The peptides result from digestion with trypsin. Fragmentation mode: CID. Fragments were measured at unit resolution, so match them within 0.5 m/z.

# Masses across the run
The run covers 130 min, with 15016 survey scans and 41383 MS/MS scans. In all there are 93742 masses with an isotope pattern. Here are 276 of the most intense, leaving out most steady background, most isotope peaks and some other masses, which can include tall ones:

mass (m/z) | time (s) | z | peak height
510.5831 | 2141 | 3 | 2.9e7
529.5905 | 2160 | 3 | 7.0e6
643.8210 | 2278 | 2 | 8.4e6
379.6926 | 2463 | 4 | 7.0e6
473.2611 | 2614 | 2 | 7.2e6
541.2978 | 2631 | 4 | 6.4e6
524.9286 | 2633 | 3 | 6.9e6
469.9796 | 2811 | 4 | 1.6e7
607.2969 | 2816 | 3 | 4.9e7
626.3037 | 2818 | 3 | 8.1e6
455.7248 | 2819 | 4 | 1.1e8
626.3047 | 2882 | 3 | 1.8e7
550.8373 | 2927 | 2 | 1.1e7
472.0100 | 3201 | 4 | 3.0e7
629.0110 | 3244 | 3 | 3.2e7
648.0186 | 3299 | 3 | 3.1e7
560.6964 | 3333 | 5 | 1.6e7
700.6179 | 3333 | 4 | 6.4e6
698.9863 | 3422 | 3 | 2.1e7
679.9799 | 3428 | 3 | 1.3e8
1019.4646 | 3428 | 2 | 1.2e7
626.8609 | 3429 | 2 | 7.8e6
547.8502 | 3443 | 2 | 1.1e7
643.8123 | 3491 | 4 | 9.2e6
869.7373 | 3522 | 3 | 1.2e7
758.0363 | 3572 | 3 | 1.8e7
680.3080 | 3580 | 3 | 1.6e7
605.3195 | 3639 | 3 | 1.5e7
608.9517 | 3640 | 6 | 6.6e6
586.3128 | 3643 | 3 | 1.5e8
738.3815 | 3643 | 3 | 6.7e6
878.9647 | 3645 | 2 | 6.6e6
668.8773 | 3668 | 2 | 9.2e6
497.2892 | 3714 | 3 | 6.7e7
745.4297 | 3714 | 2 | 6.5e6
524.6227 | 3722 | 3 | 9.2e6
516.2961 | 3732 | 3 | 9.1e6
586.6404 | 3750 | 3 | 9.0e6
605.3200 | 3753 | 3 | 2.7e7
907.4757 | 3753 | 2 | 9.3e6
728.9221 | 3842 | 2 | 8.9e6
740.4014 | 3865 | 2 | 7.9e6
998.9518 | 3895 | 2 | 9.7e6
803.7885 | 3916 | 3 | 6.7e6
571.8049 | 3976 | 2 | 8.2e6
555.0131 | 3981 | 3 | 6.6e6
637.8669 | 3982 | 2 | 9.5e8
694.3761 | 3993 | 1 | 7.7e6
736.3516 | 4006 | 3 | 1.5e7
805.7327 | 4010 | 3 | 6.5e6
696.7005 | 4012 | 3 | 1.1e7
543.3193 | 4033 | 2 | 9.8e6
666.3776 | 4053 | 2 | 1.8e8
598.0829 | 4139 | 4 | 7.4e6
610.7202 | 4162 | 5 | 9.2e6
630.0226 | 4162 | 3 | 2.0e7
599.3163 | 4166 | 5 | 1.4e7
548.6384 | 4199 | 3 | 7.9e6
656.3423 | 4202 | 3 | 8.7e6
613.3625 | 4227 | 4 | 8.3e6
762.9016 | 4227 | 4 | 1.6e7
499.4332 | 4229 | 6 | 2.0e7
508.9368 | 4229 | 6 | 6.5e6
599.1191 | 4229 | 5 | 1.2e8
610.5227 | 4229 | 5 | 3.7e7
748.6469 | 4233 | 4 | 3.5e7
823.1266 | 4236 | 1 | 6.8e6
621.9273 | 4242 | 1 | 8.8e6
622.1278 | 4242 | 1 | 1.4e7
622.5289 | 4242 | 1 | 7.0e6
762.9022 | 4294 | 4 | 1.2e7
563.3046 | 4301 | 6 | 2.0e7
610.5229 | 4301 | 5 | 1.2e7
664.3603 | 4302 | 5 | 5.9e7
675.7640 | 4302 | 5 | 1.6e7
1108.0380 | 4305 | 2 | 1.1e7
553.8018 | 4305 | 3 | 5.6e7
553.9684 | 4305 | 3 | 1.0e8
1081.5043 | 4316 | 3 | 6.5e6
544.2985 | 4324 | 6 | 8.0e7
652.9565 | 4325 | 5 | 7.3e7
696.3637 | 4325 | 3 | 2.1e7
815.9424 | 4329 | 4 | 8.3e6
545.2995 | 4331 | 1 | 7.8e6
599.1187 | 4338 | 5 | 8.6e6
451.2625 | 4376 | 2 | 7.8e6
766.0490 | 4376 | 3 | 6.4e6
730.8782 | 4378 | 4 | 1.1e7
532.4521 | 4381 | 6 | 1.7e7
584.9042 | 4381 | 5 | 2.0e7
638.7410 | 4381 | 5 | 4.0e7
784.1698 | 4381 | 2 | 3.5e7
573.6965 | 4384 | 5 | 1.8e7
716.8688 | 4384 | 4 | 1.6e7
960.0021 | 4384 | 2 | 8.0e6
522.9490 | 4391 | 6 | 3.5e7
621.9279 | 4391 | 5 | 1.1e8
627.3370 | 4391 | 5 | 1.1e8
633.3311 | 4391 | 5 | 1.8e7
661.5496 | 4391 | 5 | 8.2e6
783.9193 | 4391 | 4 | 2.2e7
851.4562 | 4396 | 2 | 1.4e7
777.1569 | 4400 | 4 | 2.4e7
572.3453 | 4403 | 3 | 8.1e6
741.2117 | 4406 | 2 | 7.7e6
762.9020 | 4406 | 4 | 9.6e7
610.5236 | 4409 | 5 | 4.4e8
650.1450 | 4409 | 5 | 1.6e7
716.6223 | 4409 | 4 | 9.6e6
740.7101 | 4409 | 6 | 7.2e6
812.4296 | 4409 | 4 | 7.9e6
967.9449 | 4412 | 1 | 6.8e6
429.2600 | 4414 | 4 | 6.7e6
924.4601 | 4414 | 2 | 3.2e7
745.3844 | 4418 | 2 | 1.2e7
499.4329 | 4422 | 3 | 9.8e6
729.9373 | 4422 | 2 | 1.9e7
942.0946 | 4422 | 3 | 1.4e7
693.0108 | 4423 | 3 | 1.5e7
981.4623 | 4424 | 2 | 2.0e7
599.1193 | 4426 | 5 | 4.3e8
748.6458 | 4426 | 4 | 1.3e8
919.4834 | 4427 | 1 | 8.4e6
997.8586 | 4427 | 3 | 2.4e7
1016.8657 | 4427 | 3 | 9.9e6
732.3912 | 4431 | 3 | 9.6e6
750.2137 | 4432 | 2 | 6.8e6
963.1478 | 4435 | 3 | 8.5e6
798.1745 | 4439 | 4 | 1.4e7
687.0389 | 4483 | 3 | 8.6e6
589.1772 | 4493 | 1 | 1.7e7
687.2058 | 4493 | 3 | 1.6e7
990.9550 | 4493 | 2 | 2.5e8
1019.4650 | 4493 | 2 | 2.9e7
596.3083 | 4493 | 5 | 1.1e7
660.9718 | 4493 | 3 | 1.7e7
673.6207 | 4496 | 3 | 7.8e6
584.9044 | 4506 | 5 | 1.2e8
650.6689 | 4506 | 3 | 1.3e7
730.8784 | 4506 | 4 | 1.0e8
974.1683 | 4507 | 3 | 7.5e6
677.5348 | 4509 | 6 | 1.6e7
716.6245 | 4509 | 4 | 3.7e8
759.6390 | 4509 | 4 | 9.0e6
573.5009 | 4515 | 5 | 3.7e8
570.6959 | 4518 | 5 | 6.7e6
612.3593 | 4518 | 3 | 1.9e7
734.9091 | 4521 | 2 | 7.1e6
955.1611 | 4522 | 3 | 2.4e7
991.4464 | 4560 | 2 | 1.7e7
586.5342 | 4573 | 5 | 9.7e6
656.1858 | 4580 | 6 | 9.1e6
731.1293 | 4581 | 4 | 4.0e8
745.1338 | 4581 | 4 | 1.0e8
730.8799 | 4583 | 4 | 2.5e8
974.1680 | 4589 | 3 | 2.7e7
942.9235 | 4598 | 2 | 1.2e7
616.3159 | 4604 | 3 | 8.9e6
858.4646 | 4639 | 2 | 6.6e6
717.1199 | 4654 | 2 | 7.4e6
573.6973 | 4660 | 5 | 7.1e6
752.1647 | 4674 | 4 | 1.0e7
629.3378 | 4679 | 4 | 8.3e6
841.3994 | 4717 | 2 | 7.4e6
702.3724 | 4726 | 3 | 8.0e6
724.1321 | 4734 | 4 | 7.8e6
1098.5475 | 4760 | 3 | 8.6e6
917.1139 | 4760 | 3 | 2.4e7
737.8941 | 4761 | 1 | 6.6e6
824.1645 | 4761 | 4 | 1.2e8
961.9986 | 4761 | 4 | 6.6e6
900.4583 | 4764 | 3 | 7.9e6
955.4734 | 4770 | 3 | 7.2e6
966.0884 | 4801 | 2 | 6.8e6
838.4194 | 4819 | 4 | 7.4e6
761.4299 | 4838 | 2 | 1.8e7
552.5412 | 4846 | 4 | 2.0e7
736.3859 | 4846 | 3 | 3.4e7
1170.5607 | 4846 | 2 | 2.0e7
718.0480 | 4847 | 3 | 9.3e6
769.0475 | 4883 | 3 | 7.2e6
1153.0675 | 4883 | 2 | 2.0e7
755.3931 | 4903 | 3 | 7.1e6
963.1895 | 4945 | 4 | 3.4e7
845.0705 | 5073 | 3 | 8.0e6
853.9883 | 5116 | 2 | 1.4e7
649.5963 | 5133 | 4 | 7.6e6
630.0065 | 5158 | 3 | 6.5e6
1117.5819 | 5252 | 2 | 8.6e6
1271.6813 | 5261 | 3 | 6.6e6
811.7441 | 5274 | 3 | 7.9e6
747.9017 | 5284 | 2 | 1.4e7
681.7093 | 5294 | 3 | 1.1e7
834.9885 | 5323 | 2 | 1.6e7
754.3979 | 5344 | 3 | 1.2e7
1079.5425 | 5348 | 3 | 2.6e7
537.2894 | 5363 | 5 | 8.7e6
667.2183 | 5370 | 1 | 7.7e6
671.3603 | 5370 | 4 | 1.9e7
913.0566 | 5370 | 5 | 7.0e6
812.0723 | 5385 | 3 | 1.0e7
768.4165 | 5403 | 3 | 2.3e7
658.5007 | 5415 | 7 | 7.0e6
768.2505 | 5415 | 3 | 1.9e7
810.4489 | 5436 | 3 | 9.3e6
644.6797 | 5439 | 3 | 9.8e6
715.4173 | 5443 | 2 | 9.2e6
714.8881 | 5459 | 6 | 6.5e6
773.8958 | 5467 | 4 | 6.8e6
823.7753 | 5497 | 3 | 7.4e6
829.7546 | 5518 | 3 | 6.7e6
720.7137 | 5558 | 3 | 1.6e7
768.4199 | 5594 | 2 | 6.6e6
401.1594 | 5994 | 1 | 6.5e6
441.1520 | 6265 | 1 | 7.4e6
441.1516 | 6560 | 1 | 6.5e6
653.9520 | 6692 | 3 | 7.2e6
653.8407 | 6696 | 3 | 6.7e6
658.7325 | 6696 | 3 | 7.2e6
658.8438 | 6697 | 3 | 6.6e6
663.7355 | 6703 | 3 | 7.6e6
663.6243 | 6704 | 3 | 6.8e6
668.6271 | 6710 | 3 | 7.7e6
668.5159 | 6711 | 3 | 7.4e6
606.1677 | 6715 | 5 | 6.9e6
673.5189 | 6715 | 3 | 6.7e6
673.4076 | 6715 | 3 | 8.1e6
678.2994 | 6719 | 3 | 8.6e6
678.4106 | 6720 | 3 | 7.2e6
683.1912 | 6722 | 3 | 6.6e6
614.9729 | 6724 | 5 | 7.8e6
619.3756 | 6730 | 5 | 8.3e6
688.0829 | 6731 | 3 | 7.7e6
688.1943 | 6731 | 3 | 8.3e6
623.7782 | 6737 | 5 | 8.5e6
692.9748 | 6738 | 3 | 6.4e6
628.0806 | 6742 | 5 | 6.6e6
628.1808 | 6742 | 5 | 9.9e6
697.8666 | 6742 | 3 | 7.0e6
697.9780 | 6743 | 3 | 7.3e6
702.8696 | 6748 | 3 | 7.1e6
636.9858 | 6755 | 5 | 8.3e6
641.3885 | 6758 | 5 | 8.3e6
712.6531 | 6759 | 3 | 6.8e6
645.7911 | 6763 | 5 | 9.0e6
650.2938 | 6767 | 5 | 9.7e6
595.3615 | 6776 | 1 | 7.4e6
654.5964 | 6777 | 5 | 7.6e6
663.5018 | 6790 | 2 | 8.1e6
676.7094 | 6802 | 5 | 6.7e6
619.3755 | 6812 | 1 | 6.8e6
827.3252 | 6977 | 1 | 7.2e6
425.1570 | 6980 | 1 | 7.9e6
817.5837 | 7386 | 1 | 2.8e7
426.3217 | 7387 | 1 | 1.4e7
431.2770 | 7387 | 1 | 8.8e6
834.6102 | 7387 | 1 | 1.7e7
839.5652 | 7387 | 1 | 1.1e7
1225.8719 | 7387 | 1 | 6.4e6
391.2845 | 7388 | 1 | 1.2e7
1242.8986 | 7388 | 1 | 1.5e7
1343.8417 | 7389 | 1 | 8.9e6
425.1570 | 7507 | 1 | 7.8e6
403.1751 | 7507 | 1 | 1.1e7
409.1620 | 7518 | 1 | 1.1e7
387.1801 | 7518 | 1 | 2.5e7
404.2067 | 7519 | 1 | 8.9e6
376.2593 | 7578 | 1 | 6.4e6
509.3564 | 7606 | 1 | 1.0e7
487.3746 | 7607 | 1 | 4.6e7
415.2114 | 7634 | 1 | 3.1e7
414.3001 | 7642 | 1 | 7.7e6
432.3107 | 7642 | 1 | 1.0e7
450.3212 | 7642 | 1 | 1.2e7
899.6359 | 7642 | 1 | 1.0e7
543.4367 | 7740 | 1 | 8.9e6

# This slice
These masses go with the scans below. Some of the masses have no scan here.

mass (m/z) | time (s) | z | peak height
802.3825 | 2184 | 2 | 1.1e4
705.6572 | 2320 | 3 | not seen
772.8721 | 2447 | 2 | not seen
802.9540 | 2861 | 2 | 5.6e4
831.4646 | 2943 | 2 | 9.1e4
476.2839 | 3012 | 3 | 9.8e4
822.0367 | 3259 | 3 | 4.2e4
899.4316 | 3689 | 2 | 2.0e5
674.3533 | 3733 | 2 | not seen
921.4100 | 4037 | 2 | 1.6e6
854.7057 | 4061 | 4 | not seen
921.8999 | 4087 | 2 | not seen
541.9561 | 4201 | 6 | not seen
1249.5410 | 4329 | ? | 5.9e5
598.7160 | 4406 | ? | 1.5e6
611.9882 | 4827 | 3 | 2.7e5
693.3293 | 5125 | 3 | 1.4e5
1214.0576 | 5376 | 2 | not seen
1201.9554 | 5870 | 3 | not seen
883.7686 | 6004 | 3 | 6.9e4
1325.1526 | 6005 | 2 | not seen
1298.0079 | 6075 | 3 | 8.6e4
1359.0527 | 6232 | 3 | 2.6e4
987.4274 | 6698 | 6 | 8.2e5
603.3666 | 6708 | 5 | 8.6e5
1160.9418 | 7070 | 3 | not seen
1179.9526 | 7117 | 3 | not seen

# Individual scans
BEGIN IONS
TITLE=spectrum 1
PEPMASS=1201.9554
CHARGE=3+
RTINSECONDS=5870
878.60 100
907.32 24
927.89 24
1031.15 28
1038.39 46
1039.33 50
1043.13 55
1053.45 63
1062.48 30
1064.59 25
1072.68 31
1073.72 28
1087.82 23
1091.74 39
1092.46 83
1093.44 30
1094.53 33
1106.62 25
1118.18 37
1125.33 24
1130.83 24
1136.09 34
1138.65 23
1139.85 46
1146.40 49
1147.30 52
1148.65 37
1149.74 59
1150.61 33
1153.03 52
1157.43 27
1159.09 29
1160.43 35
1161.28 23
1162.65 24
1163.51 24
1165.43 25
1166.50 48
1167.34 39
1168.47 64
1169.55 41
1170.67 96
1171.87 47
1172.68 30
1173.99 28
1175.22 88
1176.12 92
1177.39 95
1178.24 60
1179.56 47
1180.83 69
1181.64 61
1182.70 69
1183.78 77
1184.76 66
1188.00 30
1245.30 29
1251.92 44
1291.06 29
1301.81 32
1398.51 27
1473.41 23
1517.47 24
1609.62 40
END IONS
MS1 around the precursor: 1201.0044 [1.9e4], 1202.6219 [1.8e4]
Call: none found

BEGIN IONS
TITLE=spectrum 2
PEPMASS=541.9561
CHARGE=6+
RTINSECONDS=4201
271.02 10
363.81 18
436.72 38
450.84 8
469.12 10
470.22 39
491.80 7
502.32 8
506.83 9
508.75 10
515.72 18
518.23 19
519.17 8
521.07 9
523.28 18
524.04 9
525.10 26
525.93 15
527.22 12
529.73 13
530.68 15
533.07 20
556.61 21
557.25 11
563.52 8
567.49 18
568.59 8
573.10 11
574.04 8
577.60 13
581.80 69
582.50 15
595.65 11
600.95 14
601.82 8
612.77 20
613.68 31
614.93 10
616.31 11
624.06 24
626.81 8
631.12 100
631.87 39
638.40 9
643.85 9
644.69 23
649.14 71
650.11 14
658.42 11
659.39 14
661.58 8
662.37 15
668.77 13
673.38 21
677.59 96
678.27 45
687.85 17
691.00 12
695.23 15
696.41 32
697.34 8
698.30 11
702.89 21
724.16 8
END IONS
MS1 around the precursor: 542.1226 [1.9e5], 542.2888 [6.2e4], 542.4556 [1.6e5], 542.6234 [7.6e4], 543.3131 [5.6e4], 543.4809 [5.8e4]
Call: no reliable match

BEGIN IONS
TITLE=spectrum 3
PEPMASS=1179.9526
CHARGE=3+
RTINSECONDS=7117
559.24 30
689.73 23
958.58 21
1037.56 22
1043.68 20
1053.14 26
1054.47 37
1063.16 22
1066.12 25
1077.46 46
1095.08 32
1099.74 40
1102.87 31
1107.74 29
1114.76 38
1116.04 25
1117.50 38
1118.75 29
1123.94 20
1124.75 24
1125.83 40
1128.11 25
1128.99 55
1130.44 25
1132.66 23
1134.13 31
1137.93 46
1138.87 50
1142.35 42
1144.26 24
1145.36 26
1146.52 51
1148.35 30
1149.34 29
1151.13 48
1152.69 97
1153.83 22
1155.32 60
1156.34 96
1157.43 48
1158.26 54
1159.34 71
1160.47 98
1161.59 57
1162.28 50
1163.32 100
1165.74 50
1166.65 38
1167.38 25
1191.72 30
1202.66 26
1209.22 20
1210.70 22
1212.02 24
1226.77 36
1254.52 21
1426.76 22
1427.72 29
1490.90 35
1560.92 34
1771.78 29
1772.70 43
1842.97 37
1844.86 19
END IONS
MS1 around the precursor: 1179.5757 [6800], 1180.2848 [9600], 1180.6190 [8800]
Call: [Carbamidomethyl]-IC[Carbamidomethyl]ELLPEAAINDVYLAPLLQC[Carbamidomethyl]LIEGLSAEPR (low, 40%)
Fragment matches: [(1128.99, "y20++"), (1138.87, "b20-H2O++"), (1842.97, "b16+"), (1054.47, "b9+"), (559.24, "y5+"), (1771.78, "b15+"), (1167.38, "b10+"), (1426.76, "y26++")]

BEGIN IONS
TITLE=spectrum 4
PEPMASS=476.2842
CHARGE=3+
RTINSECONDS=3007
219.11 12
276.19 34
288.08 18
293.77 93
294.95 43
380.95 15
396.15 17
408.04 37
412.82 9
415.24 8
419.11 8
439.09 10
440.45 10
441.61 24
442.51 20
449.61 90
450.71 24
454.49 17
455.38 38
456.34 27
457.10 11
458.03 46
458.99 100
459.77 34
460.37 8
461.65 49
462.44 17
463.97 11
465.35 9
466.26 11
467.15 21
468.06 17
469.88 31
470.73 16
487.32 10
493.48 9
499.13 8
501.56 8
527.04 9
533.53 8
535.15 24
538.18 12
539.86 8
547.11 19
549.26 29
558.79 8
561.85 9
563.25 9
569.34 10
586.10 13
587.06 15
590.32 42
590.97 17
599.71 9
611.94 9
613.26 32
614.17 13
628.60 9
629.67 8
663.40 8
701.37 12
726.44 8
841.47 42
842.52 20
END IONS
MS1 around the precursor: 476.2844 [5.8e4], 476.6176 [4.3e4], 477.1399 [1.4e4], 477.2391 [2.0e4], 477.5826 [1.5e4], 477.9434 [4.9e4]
Call: RLEVDIDIK[Carbamidomethyl]IR (low, 40%)
Fragment matches: [(293.77, "y4++"), (841.47, "b7+"), (455.38, "y3-H2O+"), (408.04, "y6++"), (613.26, "b5+"), (842.52, "b7+ iso1"), (288.08, "y2+"), (614.17, "b5+ iso1"), (701.37, "y5+"), (569.34, "y4-NH3+"), (465.35, "y7++"), (726.44, "b6+")]

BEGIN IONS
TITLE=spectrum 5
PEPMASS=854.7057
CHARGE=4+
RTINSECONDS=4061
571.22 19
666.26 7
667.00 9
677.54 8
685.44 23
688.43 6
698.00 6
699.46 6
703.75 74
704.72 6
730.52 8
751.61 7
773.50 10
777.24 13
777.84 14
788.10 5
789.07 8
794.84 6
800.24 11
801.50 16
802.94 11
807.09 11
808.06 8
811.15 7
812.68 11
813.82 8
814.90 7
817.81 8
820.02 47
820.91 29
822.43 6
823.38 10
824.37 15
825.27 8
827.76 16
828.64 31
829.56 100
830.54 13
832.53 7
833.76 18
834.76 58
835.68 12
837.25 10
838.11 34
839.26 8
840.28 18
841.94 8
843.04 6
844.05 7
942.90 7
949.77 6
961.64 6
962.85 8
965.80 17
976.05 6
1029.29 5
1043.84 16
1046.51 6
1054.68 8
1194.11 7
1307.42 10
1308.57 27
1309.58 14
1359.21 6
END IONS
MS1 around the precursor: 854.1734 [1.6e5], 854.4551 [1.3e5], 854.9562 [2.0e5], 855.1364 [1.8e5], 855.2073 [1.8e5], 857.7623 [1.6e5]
Call: unidentified

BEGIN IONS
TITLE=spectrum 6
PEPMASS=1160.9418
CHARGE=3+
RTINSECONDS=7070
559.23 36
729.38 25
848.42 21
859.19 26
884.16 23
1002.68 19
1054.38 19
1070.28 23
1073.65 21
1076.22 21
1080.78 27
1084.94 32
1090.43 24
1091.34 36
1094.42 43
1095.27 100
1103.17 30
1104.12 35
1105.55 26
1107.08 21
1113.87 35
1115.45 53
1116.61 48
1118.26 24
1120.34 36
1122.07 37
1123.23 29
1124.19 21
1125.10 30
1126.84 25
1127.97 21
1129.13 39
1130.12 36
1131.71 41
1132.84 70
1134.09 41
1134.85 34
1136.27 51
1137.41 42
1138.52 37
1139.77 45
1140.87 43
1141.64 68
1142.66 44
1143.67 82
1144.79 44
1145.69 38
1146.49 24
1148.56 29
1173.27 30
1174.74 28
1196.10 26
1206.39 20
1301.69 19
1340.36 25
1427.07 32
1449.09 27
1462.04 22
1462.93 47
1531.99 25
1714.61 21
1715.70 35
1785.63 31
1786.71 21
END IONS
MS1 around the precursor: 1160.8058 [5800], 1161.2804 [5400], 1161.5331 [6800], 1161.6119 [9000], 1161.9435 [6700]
Call: IC[Carbamidomethyl]ELLPEAAINDVYLAPLLQC[Carbamidomethyl]LIEGLSAEPR (low, 60%)
Fragment matches: [(1129.13, "y20++"), (559.23, "y5+"), (1427.07, "y26++"), (729.38, "y7+"), (1531.99, "b28-H2O++"), (884.16, "y16++"), (1462.04, "b26++"), (848.42, "y15++")]

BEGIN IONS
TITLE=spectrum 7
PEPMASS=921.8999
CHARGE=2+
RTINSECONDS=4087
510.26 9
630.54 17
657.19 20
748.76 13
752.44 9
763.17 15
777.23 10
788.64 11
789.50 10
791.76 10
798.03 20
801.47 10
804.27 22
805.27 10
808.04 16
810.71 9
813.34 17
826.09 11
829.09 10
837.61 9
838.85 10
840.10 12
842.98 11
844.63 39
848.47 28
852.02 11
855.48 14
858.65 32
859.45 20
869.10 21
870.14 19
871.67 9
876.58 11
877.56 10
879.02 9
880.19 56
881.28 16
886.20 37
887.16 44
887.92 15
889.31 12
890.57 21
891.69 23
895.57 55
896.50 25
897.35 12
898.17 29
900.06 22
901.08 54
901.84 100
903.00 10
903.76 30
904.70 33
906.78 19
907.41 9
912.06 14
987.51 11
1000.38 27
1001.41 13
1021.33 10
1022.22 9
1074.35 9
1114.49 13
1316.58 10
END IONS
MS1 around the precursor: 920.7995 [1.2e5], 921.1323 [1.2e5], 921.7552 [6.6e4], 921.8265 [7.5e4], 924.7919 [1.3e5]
Call: FTYDN[Deamidated]SNPVFFDGYR (fairly high, 95%)
Fragment matches: [(848.47, "y14++"), (1000.38, "y8+"), (804.27, "y6+"), (798.03, "y13++"), (657.19, "y5+"), (1114.49, "y9+"), (1001.41, "y8+ iso1"), (805.27, "y6+ iso1"), (1021.33, "b9-H2O+"), (1316.58, "y11+"), (510.26, "y4+")]

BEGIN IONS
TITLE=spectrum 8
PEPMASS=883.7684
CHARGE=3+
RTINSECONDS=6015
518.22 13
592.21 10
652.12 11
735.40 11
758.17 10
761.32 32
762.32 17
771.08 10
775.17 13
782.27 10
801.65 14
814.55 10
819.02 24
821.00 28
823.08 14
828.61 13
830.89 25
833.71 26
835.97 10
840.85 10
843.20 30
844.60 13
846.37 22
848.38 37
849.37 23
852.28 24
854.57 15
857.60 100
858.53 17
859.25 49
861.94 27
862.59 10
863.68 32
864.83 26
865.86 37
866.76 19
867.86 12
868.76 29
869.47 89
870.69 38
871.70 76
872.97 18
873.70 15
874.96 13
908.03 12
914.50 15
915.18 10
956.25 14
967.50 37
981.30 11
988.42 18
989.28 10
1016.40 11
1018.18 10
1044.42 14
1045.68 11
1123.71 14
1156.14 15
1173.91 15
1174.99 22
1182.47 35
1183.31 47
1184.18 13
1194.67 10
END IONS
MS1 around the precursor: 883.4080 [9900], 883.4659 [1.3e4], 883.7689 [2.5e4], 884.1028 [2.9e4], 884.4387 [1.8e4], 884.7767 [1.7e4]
Call: [Carbamidomethyl]-DLNDLAQELISSGTFNIDQIEEK (very low, 30%)
Fragment matches: [(1182.47, "b10+ or y21++"), (761.32, "y6+"), (988.42, "y8+"), (762.32, "y6+ iso1"), (518.22, "y4+"), (758.17, "b14++"), (989.28, "y8+ iso1")]

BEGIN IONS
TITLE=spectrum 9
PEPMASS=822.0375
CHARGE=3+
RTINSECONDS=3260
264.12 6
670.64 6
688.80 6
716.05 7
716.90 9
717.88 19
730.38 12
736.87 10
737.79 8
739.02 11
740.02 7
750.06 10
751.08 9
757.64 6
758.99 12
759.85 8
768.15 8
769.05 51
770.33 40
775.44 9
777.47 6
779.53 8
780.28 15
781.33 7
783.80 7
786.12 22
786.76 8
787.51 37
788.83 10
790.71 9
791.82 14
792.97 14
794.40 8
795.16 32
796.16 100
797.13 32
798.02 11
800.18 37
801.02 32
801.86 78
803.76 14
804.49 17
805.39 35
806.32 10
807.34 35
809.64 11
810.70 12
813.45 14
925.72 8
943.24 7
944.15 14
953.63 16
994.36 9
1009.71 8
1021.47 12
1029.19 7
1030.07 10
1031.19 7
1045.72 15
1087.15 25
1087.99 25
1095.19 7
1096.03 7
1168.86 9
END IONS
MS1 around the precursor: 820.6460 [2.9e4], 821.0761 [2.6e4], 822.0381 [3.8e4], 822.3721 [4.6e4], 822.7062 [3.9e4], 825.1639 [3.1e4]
Call: [Carbamidomethyl]-AYDATTHFETTC[Carbamidomethyl]DDIKDIYK (very low, 30%)
Fragment matches: [(1087.15, "y18++"), (786.12, "b13++"), (1021.47, "b17++"), (1168.86, "y19++"), (994.36, "y16++"), (779.53, "y6+"), (1009.71, "y8+"), (943.24, "y15++"), (264.12, "a2+")]

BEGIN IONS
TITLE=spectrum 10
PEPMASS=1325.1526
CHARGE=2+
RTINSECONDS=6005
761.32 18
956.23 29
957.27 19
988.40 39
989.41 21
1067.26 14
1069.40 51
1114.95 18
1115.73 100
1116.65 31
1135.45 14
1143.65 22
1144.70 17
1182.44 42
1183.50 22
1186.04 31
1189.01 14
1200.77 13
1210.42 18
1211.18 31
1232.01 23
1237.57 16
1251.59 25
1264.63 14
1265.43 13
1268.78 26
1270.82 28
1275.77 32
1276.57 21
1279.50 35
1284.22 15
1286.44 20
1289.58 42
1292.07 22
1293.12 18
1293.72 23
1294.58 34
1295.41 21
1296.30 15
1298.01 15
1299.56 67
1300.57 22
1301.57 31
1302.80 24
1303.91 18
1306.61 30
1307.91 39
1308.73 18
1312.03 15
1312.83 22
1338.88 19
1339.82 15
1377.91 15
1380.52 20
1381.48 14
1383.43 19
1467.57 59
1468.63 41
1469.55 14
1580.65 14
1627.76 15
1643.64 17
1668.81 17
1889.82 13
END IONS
Call: [Carbamidomethyl]-DLNDLAQELISSGTFNIDQIEEK (very low, 20%) or DLND[Carbamidomethyl]LAQELISSGTFNIDQIEEK (very low, 5%) or DLNDLAQE[Carbamidomethyl]LISSGTFNIDQIEEK (very low, 5%)
Same sequence; the site is what is uncertain.
Fragment matches for the first candidate: [(1467.57, "y13+"), (1069.40, "b9+"), (1182.44, "b10+ or y21++"), (1468.63, "y13+ iso1"), (988.40, "y8+"), (956.23, "b8+"), (1251.59, "b11-H2O+"), (989.41, "y8+ iso1"), (1380.52, "y12+"), (957.27, "b8+ iso1"), (761.32, "y6+"), (1643.64, "b15-H2O+"), (1381.48, "y12+ iso1"), (1580.65, "y14+"), (1135.45, "y9+")]

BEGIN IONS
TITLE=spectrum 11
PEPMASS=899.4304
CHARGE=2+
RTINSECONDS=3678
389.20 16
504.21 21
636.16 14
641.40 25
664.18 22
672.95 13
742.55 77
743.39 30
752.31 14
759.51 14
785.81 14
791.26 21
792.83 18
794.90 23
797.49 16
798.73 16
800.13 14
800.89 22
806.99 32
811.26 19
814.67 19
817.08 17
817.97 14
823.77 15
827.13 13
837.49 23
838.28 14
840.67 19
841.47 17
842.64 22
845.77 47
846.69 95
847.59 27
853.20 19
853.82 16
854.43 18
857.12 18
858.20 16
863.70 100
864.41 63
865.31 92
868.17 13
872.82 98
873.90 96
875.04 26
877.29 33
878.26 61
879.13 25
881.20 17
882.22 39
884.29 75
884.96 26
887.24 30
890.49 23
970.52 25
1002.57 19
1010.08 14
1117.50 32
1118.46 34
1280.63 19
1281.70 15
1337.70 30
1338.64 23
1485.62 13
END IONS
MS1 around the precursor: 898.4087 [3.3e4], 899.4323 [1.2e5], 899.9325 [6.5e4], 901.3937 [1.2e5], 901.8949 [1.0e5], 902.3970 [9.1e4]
Call: [Carbamidomethyl]-GAGAFGYFEVTHDITR (low, 55%)
Fragment matches: [(742.55, "y6+"), (1117.50, "y9+"), (806.99, "y14++"), (1337.70, "y11+"), (743.39, "y6+ iso1"), (641.40, "y5+"), (970.52, "y8+"), (890.49, "precursor-H2O++"), (1338.64, "y11+ iso1"), (842.64, "y15++"), (504.21, "y4+"), (1280.63, "y10+"), (841.47, "y7+"), (389.20, "y3+"), (1281.70, "y10+ iso1")]

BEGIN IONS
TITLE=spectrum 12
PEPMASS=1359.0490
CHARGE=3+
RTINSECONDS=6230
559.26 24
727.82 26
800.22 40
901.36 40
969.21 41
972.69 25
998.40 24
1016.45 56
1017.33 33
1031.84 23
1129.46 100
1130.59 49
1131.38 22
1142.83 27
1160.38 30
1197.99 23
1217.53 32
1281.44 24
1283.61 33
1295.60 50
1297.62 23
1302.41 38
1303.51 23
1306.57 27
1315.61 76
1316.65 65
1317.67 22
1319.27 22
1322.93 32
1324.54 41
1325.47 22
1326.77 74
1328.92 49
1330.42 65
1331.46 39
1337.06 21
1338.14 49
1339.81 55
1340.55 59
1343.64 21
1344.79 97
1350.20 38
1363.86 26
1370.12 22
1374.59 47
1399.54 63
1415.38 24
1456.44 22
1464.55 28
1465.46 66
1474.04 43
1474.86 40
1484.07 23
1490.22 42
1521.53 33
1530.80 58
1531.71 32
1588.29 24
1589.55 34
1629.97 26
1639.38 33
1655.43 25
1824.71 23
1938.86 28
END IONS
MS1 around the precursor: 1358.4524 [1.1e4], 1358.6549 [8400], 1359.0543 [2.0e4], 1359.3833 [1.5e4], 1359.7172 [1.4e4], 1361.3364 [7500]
Call: LNAFGNAFLNRFVC[Carbamidomethyl]AQLPNAVLESISVIDTPGILSGEK (low, 60%)
Fragment matches: [(1129.46, "y11+"), (1315.61, "y13+"), (1316.65, "y13+ iso1"), (1530.80, "b28++"), (1016.45, "y10+"), (1130.59, "y11+ iso1"), (1474.04, "b27++"), (969.21, "b17++"), (1324.54, "b24++"), (901.36, "y9+"), (800.22, "y8+"), (1017.33, "y10+ iso1"), (1283.61, "y36+++"), (1464.55, "b13+ or b27-H2O++"), (1306.57, "y25++"), (998.40, "y10-H2O+"), (1415.38, "b26-H2O++"), (1588.29, "b29++")]

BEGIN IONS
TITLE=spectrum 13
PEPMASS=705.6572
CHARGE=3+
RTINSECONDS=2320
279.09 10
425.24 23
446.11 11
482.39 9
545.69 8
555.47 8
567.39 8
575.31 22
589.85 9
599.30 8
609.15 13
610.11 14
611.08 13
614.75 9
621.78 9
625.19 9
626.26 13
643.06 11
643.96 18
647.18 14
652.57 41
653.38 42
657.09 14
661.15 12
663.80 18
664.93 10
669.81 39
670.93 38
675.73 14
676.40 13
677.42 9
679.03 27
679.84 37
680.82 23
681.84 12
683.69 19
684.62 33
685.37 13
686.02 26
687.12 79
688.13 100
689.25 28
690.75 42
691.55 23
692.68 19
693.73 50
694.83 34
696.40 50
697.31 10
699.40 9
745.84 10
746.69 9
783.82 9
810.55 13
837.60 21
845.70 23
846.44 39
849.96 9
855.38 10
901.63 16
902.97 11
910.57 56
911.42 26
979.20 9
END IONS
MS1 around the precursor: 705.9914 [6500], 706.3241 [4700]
Call: [Carbamidomethyl]-THEAEIVEGENHTYC[Carbamidomethyl]IR (low, 50%) or TH[Carbamidomethyl]EAEIVEGENHTYC[Carbamidomethyl]IR (very low, 25%)
Same sequence; the site is what is uncertain.
Fragment matches for the first candidate: [(910.57, "y15++"), (653.38, "y16+++"), (425.24, "b3+"), (575.31, "y9++"), (810.55, "y13++"), (745.84, "y12++"), (625.19, "b5+"), (482.39, "y7++"), (979.20, "y16++")]

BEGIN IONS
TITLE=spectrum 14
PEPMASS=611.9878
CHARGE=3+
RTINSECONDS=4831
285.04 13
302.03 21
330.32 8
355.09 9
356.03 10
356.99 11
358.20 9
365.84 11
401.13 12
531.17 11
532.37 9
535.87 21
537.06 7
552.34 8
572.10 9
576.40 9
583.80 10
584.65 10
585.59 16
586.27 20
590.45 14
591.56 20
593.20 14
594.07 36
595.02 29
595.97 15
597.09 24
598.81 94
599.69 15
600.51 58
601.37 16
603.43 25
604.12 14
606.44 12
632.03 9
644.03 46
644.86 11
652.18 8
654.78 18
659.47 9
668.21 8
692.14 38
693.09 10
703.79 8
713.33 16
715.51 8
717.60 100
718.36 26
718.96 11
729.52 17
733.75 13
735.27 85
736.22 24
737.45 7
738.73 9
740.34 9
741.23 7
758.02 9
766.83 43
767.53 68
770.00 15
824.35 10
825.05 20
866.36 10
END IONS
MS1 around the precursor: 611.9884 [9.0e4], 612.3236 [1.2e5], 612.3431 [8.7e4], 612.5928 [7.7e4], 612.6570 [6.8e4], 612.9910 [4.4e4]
Call: WDVFSENLLADLKGAR (high, 99%)
Fragment matches: [(717.60, "y13++"), (600.51, "y11++"), (644.03, "y12++"), (766.83, "y14++ or b13++"), (535.87, "y10++"), (302.03, "b2+"), (401.13, "b3+"), (824.35, "y15++"), (659.47, "y6+"), (330.32, "y6++")]

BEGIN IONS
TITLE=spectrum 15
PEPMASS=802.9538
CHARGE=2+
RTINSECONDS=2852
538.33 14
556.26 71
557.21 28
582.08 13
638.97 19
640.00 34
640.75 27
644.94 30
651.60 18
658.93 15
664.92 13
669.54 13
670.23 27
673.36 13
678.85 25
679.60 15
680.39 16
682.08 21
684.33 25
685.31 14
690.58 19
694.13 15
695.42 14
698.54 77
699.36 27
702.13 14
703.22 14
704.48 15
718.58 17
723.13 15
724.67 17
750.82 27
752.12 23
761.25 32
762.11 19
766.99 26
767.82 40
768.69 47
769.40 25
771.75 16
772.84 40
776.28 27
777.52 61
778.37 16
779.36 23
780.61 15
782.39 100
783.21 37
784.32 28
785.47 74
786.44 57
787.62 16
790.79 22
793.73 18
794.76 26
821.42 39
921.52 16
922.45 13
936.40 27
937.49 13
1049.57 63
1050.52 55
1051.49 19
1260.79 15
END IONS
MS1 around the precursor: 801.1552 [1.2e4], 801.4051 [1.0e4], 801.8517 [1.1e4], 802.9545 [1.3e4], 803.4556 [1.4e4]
Call: ISEILLDHGAPIQAK (high, 99%)
Fragment matches: [(556.26, "y5+ or b5+"), (1049.57, "y10+"), (821.42, "y8+"), (936.40, "y9+"), (684.33, "y7+"), (921.52, "b8+"), (685.31, "y7+ iso1"), (538.33, "b5-H2O+ or y5-H2O+"), (937.49, "y9+ iso1")]

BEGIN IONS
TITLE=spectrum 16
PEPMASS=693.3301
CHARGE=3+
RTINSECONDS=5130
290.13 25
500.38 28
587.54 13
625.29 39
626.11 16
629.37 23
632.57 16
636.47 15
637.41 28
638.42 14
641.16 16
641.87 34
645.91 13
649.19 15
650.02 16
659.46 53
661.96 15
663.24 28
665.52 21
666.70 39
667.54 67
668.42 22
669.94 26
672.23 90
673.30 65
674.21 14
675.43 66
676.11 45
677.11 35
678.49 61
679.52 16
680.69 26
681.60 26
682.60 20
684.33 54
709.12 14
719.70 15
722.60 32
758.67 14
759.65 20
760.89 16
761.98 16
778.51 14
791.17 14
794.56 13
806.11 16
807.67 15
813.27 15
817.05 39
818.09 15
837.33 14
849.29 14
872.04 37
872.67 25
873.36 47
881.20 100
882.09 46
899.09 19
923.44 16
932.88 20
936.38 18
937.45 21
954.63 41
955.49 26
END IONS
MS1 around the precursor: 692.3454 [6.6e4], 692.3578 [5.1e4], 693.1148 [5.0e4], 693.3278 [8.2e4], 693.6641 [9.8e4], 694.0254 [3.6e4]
Call: [Carbamidomethyl]-LFQDMLHSIDWMDEIK (fairly high, 85%)
Fragment matches: [(881.20, "y14++"), (954.63, "y15++"), (817.05, "y13++"), (722.60, "b11++"), (637.41, "y10++"), (290.13, "a2+"), (629.37, "b10++"), (759.65, "y12++"), (936.38, "y7+")]

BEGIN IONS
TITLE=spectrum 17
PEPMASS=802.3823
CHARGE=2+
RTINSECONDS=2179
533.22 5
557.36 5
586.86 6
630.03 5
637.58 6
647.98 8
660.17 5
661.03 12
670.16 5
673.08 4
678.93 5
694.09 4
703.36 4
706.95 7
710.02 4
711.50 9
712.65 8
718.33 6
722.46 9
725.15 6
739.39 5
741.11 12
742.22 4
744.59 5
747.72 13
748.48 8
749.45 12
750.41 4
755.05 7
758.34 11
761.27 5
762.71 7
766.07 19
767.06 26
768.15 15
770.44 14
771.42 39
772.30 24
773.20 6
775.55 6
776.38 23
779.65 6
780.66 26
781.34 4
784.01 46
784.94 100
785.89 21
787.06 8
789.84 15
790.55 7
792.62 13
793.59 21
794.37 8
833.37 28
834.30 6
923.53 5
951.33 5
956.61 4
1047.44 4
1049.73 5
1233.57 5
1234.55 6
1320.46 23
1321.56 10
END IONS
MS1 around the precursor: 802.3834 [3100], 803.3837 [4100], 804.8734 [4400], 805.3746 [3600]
Call: [Carbamidomethyl]-LLSGEDVGQDEGATR (medium, 75%)
Fragment matches: [(771.42, "b7+"), (833.37, "y8+"), (772.30, "b7+ iso1"), (776.38, "y7+"), (1320.46, "y13+"), (793.59, "precursor-H2O++"), (661.03, "y13++"), (758.34, "y7-H2O+"), (1321.56, "y13+ iso1"), (834.30, "y8+ iso1"), (533.22, "y5+"), (557.36, "b5+"), (1233.57, "y12+"), (1047.44, "y10+"), (956.61, "b9+")]

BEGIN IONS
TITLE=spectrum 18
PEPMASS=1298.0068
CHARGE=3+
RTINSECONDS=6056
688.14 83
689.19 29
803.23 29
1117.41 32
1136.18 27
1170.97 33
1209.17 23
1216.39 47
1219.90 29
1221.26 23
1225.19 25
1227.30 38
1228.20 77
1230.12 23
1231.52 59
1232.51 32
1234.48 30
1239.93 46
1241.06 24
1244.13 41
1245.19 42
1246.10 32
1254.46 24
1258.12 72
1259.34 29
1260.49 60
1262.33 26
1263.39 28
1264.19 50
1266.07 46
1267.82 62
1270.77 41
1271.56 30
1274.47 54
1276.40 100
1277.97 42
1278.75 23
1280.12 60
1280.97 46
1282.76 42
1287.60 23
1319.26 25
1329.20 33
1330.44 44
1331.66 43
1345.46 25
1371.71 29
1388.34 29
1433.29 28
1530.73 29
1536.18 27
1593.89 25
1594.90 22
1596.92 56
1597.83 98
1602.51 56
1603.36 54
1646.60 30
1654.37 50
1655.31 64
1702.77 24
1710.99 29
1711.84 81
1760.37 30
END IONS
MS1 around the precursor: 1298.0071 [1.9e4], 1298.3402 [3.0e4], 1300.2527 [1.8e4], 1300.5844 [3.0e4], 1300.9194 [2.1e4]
Call: SLGNVIDPLDVIHGVSLQGLYDQLLNSNLDPSEVEK at M+1 (medium, 75%)
Fragment matches: [(688.14, "y6+"), (1231.52, "y11+"), (1602.51, "b30++"), (1596.92, "y29++"), (1274.47, "b24++"), (1654.37, "y30++"), (1232.51, "y11+ iso1"), (1117.41, "y10+"), (1760.37, "y32++"), (803.23, "y7+"), (689.19, "y6+ iso1"), (1710.99, "y31++"), (1319.26, "y24-H2O++")]

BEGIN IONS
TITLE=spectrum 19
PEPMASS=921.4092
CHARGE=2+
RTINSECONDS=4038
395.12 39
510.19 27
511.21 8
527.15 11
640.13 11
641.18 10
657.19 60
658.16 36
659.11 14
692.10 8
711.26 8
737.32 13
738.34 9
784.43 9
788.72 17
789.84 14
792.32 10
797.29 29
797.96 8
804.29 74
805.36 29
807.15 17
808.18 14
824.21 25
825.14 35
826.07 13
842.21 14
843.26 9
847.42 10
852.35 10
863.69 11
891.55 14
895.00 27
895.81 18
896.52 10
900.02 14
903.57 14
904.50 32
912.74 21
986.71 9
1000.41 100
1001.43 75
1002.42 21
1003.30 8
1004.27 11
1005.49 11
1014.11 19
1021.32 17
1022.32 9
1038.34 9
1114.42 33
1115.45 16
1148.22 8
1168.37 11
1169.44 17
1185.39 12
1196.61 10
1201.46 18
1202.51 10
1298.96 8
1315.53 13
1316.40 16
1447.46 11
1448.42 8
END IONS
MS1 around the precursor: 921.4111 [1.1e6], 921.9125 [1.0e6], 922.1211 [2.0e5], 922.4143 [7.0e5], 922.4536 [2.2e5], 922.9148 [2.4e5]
Against scan 7, the neutral mass is about 0.98 Da lighter. Shared peaks include scan 7's y4+, y5+, y6+, y8+ and y9+.
Call: FTYDNSNPVFFDGYR (high, 99%)
Fragment matches: [(1000.41, "y8+"), (1001.43, "y8+ iso1"), (804.29, "y6+"), (657.19, "y5+"), (395.12, "y3+"), (1114.42, "y9+"), (805.36, "y6+ iso1"), (797.29, "y13++"), (510.19, "y4+"), (824.21, "b7-H2O+"), (1201.46, "y10+"), (1021.32, "b9-NH3+"), (1115.45, "y9+ iso1"), (842.21, "b7+"), (1315.53, "y11+"), (1185.39, "b10+"), (527.15, "b4+"), (1168.37, "b10-NH3+"), (1447.46, "b12+"), (1202.51, "y10+ iso1"), (641.18, "b5+"), (1022.32, "b9-NH3+ iso1"), (843.26, "b7+ iso1"), (1038.34, "b9+"), (711.26, "b6-NH3+"), (511.21, "y4+ iso1"), (1448.42, "b12+ iso1")]

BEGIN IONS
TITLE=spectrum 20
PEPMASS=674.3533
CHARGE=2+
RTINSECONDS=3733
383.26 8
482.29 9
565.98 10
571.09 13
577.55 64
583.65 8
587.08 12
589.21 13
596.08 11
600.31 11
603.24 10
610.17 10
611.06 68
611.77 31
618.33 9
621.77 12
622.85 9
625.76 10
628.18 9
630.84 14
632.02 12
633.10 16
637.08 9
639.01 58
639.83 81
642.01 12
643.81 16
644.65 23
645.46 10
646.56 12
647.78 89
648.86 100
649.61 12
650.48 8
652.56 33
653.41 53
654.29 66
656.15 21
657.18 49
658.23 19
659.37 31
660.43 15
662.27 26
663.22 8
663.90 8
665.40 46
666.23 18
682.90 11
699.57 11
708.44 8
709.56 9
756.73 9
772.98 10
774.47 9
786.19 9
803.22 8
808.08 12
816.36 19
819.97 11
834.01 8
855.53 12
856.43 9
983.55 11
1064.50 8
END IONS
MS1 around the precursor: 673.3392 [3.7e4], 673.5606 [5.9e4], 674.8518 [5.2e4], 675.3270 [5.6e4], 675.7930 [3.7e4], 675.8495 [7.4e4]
Call: unassigned

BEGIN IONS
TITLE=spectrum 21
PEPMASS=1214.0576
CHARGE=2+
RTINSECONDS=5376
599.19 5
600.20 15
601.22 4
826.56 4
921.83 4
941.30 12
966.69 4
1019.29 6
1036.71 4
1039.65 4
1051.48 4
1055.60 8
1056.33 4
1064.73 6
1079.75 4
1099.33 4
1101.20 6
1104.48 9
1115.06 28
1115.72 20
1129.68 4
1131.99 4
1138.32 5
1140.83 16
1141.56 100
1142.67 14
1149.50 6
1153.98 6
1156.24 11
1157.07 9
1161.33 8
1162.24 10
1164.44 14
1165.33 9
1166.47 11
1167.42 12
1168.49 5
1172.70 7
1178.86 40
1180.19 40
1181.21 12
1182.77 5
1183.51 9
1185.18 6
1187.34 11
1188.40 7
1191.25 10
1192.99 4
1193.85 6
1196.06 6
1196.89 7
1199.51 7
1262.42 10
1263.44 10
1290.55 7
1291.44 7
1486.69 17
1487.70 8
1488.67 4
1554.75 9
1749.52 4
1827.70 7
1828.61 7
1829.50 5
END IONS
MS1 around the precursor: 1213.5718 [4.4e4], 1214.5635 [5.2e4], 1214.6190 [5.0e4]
Call: C[Carbamidomethyl]GYDLDGC[Carbamidomethyl]PVWYDIIGPLDAK (fairly high, 90%)
Fragment matches: [(1486.69, "y13+"), (600.20, "y6+"), (941.30, "b8+ or y9+"), (1104.48, "y10+"), (1487.70, "y13+ iso1"), (1828.61, "b15+ iso1"), (1827.70, "b15+"), (1290.55, "y11+"), (826.56, "y8+"), (601.22, "y6+ iso1")]

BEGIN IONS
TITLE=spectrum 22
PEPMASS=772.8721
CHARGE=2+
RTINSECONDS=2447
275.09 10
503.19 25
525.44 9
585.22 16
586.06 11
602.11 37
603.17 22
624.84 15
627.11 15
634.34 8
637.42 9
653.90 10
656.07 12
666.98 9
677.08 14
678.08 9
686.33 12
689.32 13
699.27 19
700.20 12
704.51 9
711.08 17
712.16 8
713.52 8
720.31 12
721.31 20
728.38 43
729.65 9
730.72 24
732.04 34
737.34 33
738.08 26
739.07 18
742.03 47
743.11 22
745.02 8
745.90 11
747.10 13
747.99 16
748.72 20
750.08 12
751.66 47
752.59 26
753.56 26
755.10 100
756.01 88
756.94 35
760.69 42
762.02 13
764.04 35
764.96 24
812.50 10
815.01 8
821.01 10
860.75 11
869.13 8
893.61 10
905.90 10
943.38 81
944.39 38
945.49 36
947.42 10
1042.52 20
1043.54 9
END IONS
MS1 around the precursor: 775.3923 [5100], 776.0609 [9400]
Call: no peptide assigned

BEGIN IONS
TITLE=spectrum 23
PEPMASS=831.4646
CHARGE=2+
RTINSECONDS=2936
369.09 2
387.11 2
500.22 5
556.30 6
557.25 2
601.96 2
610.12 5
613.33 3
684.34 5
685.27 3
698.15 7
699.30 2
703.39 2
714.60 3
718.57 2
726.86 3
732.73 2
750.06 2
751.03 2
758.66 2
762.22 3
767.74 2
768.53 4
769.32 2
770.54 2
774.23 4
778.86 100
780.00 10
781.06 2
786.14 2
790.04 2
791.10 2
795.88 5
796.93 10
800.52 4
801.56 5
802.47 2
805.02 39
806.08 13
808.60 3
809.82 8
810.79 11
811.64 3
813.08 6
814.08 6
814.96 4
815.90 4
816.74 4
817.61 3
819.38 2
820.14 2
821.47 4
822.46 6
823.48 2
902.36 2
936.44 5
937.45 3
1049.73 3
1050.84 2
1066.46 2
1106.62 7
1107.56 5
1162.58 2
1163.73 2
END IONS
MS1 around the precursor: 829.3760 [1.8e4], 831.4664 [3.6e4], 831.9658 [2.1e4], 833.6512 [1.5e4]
Call: [Carbamidomethyl]-ISEILLDHGAPIQAK (very low, 35%)
Fragment matches: [(1106.62, "b10+"), (822.46, "precursor-H2O++"), (556.30, "y5+"), (684.34, "y7+"), (936.44, "y9+"), (1107.56, "b10+ iso1"), (500.22, "b4+"), (821.47, "y8+"), (685.27, "y7+ iso1"), (937.45, "y9+ iso1"), (613.33, "b5+"), (1162.58, "y11+"), (369.09, "b3-H2O+"), (1163.73, "y11+ iso1"), (557.25, "y5+ iso1"), (387.11, "b3+")]

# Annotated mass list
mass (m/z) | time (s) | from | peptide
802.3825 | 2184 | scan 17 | [Carbamidomethyl]-LLSGEDVGQDEGATR (uncertain)
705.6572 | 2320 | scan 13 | [Carbamidomethyl]-THEAEIVEGENHTYC[Carbamidomethyl]IR (only a guess)
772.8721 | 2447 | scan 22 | unknown
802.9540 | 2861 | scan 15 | ISEILLDHGAPIQAK
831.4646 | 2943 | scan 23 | [Carbamidomethyl]-ISEILLDHGAPIQAK (only a guess)
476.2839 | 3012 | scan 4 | RLEVDIDIK[Carbamidomethyl]IR (only a guess)
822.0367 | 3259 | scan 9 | [Carbamidomethyl]-AYDATTHFETTC[Carbamidomethyl]DDIKDIYK (only a guess)
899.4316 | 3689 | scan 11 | [Carbamidomethyl]-GAGAFGYFEVTHDITR (uncertain)
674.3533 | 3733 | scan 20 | unknown
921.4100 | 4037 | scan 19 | FTYDNSNPVFFDGYR
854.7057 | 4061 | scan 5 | unknown
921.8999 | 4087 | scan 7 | FTYDN[Deamidated]SNPVFFDGYR
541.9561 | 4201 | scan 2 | unknown
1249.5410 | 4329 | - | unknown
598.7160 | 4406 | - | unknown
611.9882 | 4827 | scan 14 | WDVFSENLLADLKGAR
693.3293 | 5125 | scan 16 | [Carbamidomethyl]-LFQDMLHSIDWMDEIK
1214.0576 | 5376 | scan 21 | C[Carbamidomethyl]GYDLDGC[Carbamidomethyl]PVWYDIIGPLDAK
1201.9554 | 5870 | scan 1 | unknown
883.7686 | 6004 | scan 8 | [Carbamidomethyl]-DLNDLAQELISSGTFNIDQIEEK (only a guess)
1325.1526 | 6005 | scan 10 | [Carbamidomethyl]-DLNDLAQELISSGTFNIDQIEEK (only a guess)
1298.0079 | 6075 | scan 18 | SLGNVIDPLDVIHGVSLQGLYDQLLNSNLDPSEVEK at M+1 (uncertain)
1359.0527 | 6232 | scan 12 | LNAFGNAFLNRFVC[Carbamidomethyl]AQLPNAVLESISVIDTPGILSGEK (uncertain)
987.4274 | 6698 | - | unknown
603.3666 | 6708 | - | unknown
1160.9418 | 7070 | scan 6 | IC[Carbamidomethyl]ELLPEAAINDVYLAPLLQC[Carbamidomethyl]LIEGLSAEPR (uncertain)
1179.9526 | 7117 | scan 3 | [Carbamidomethyl]-IC[Carbamidomethyl]ELLPEAAINDVYLAPLLQC[Carbamidomethyl]LIEGLSAEPR (only a guess)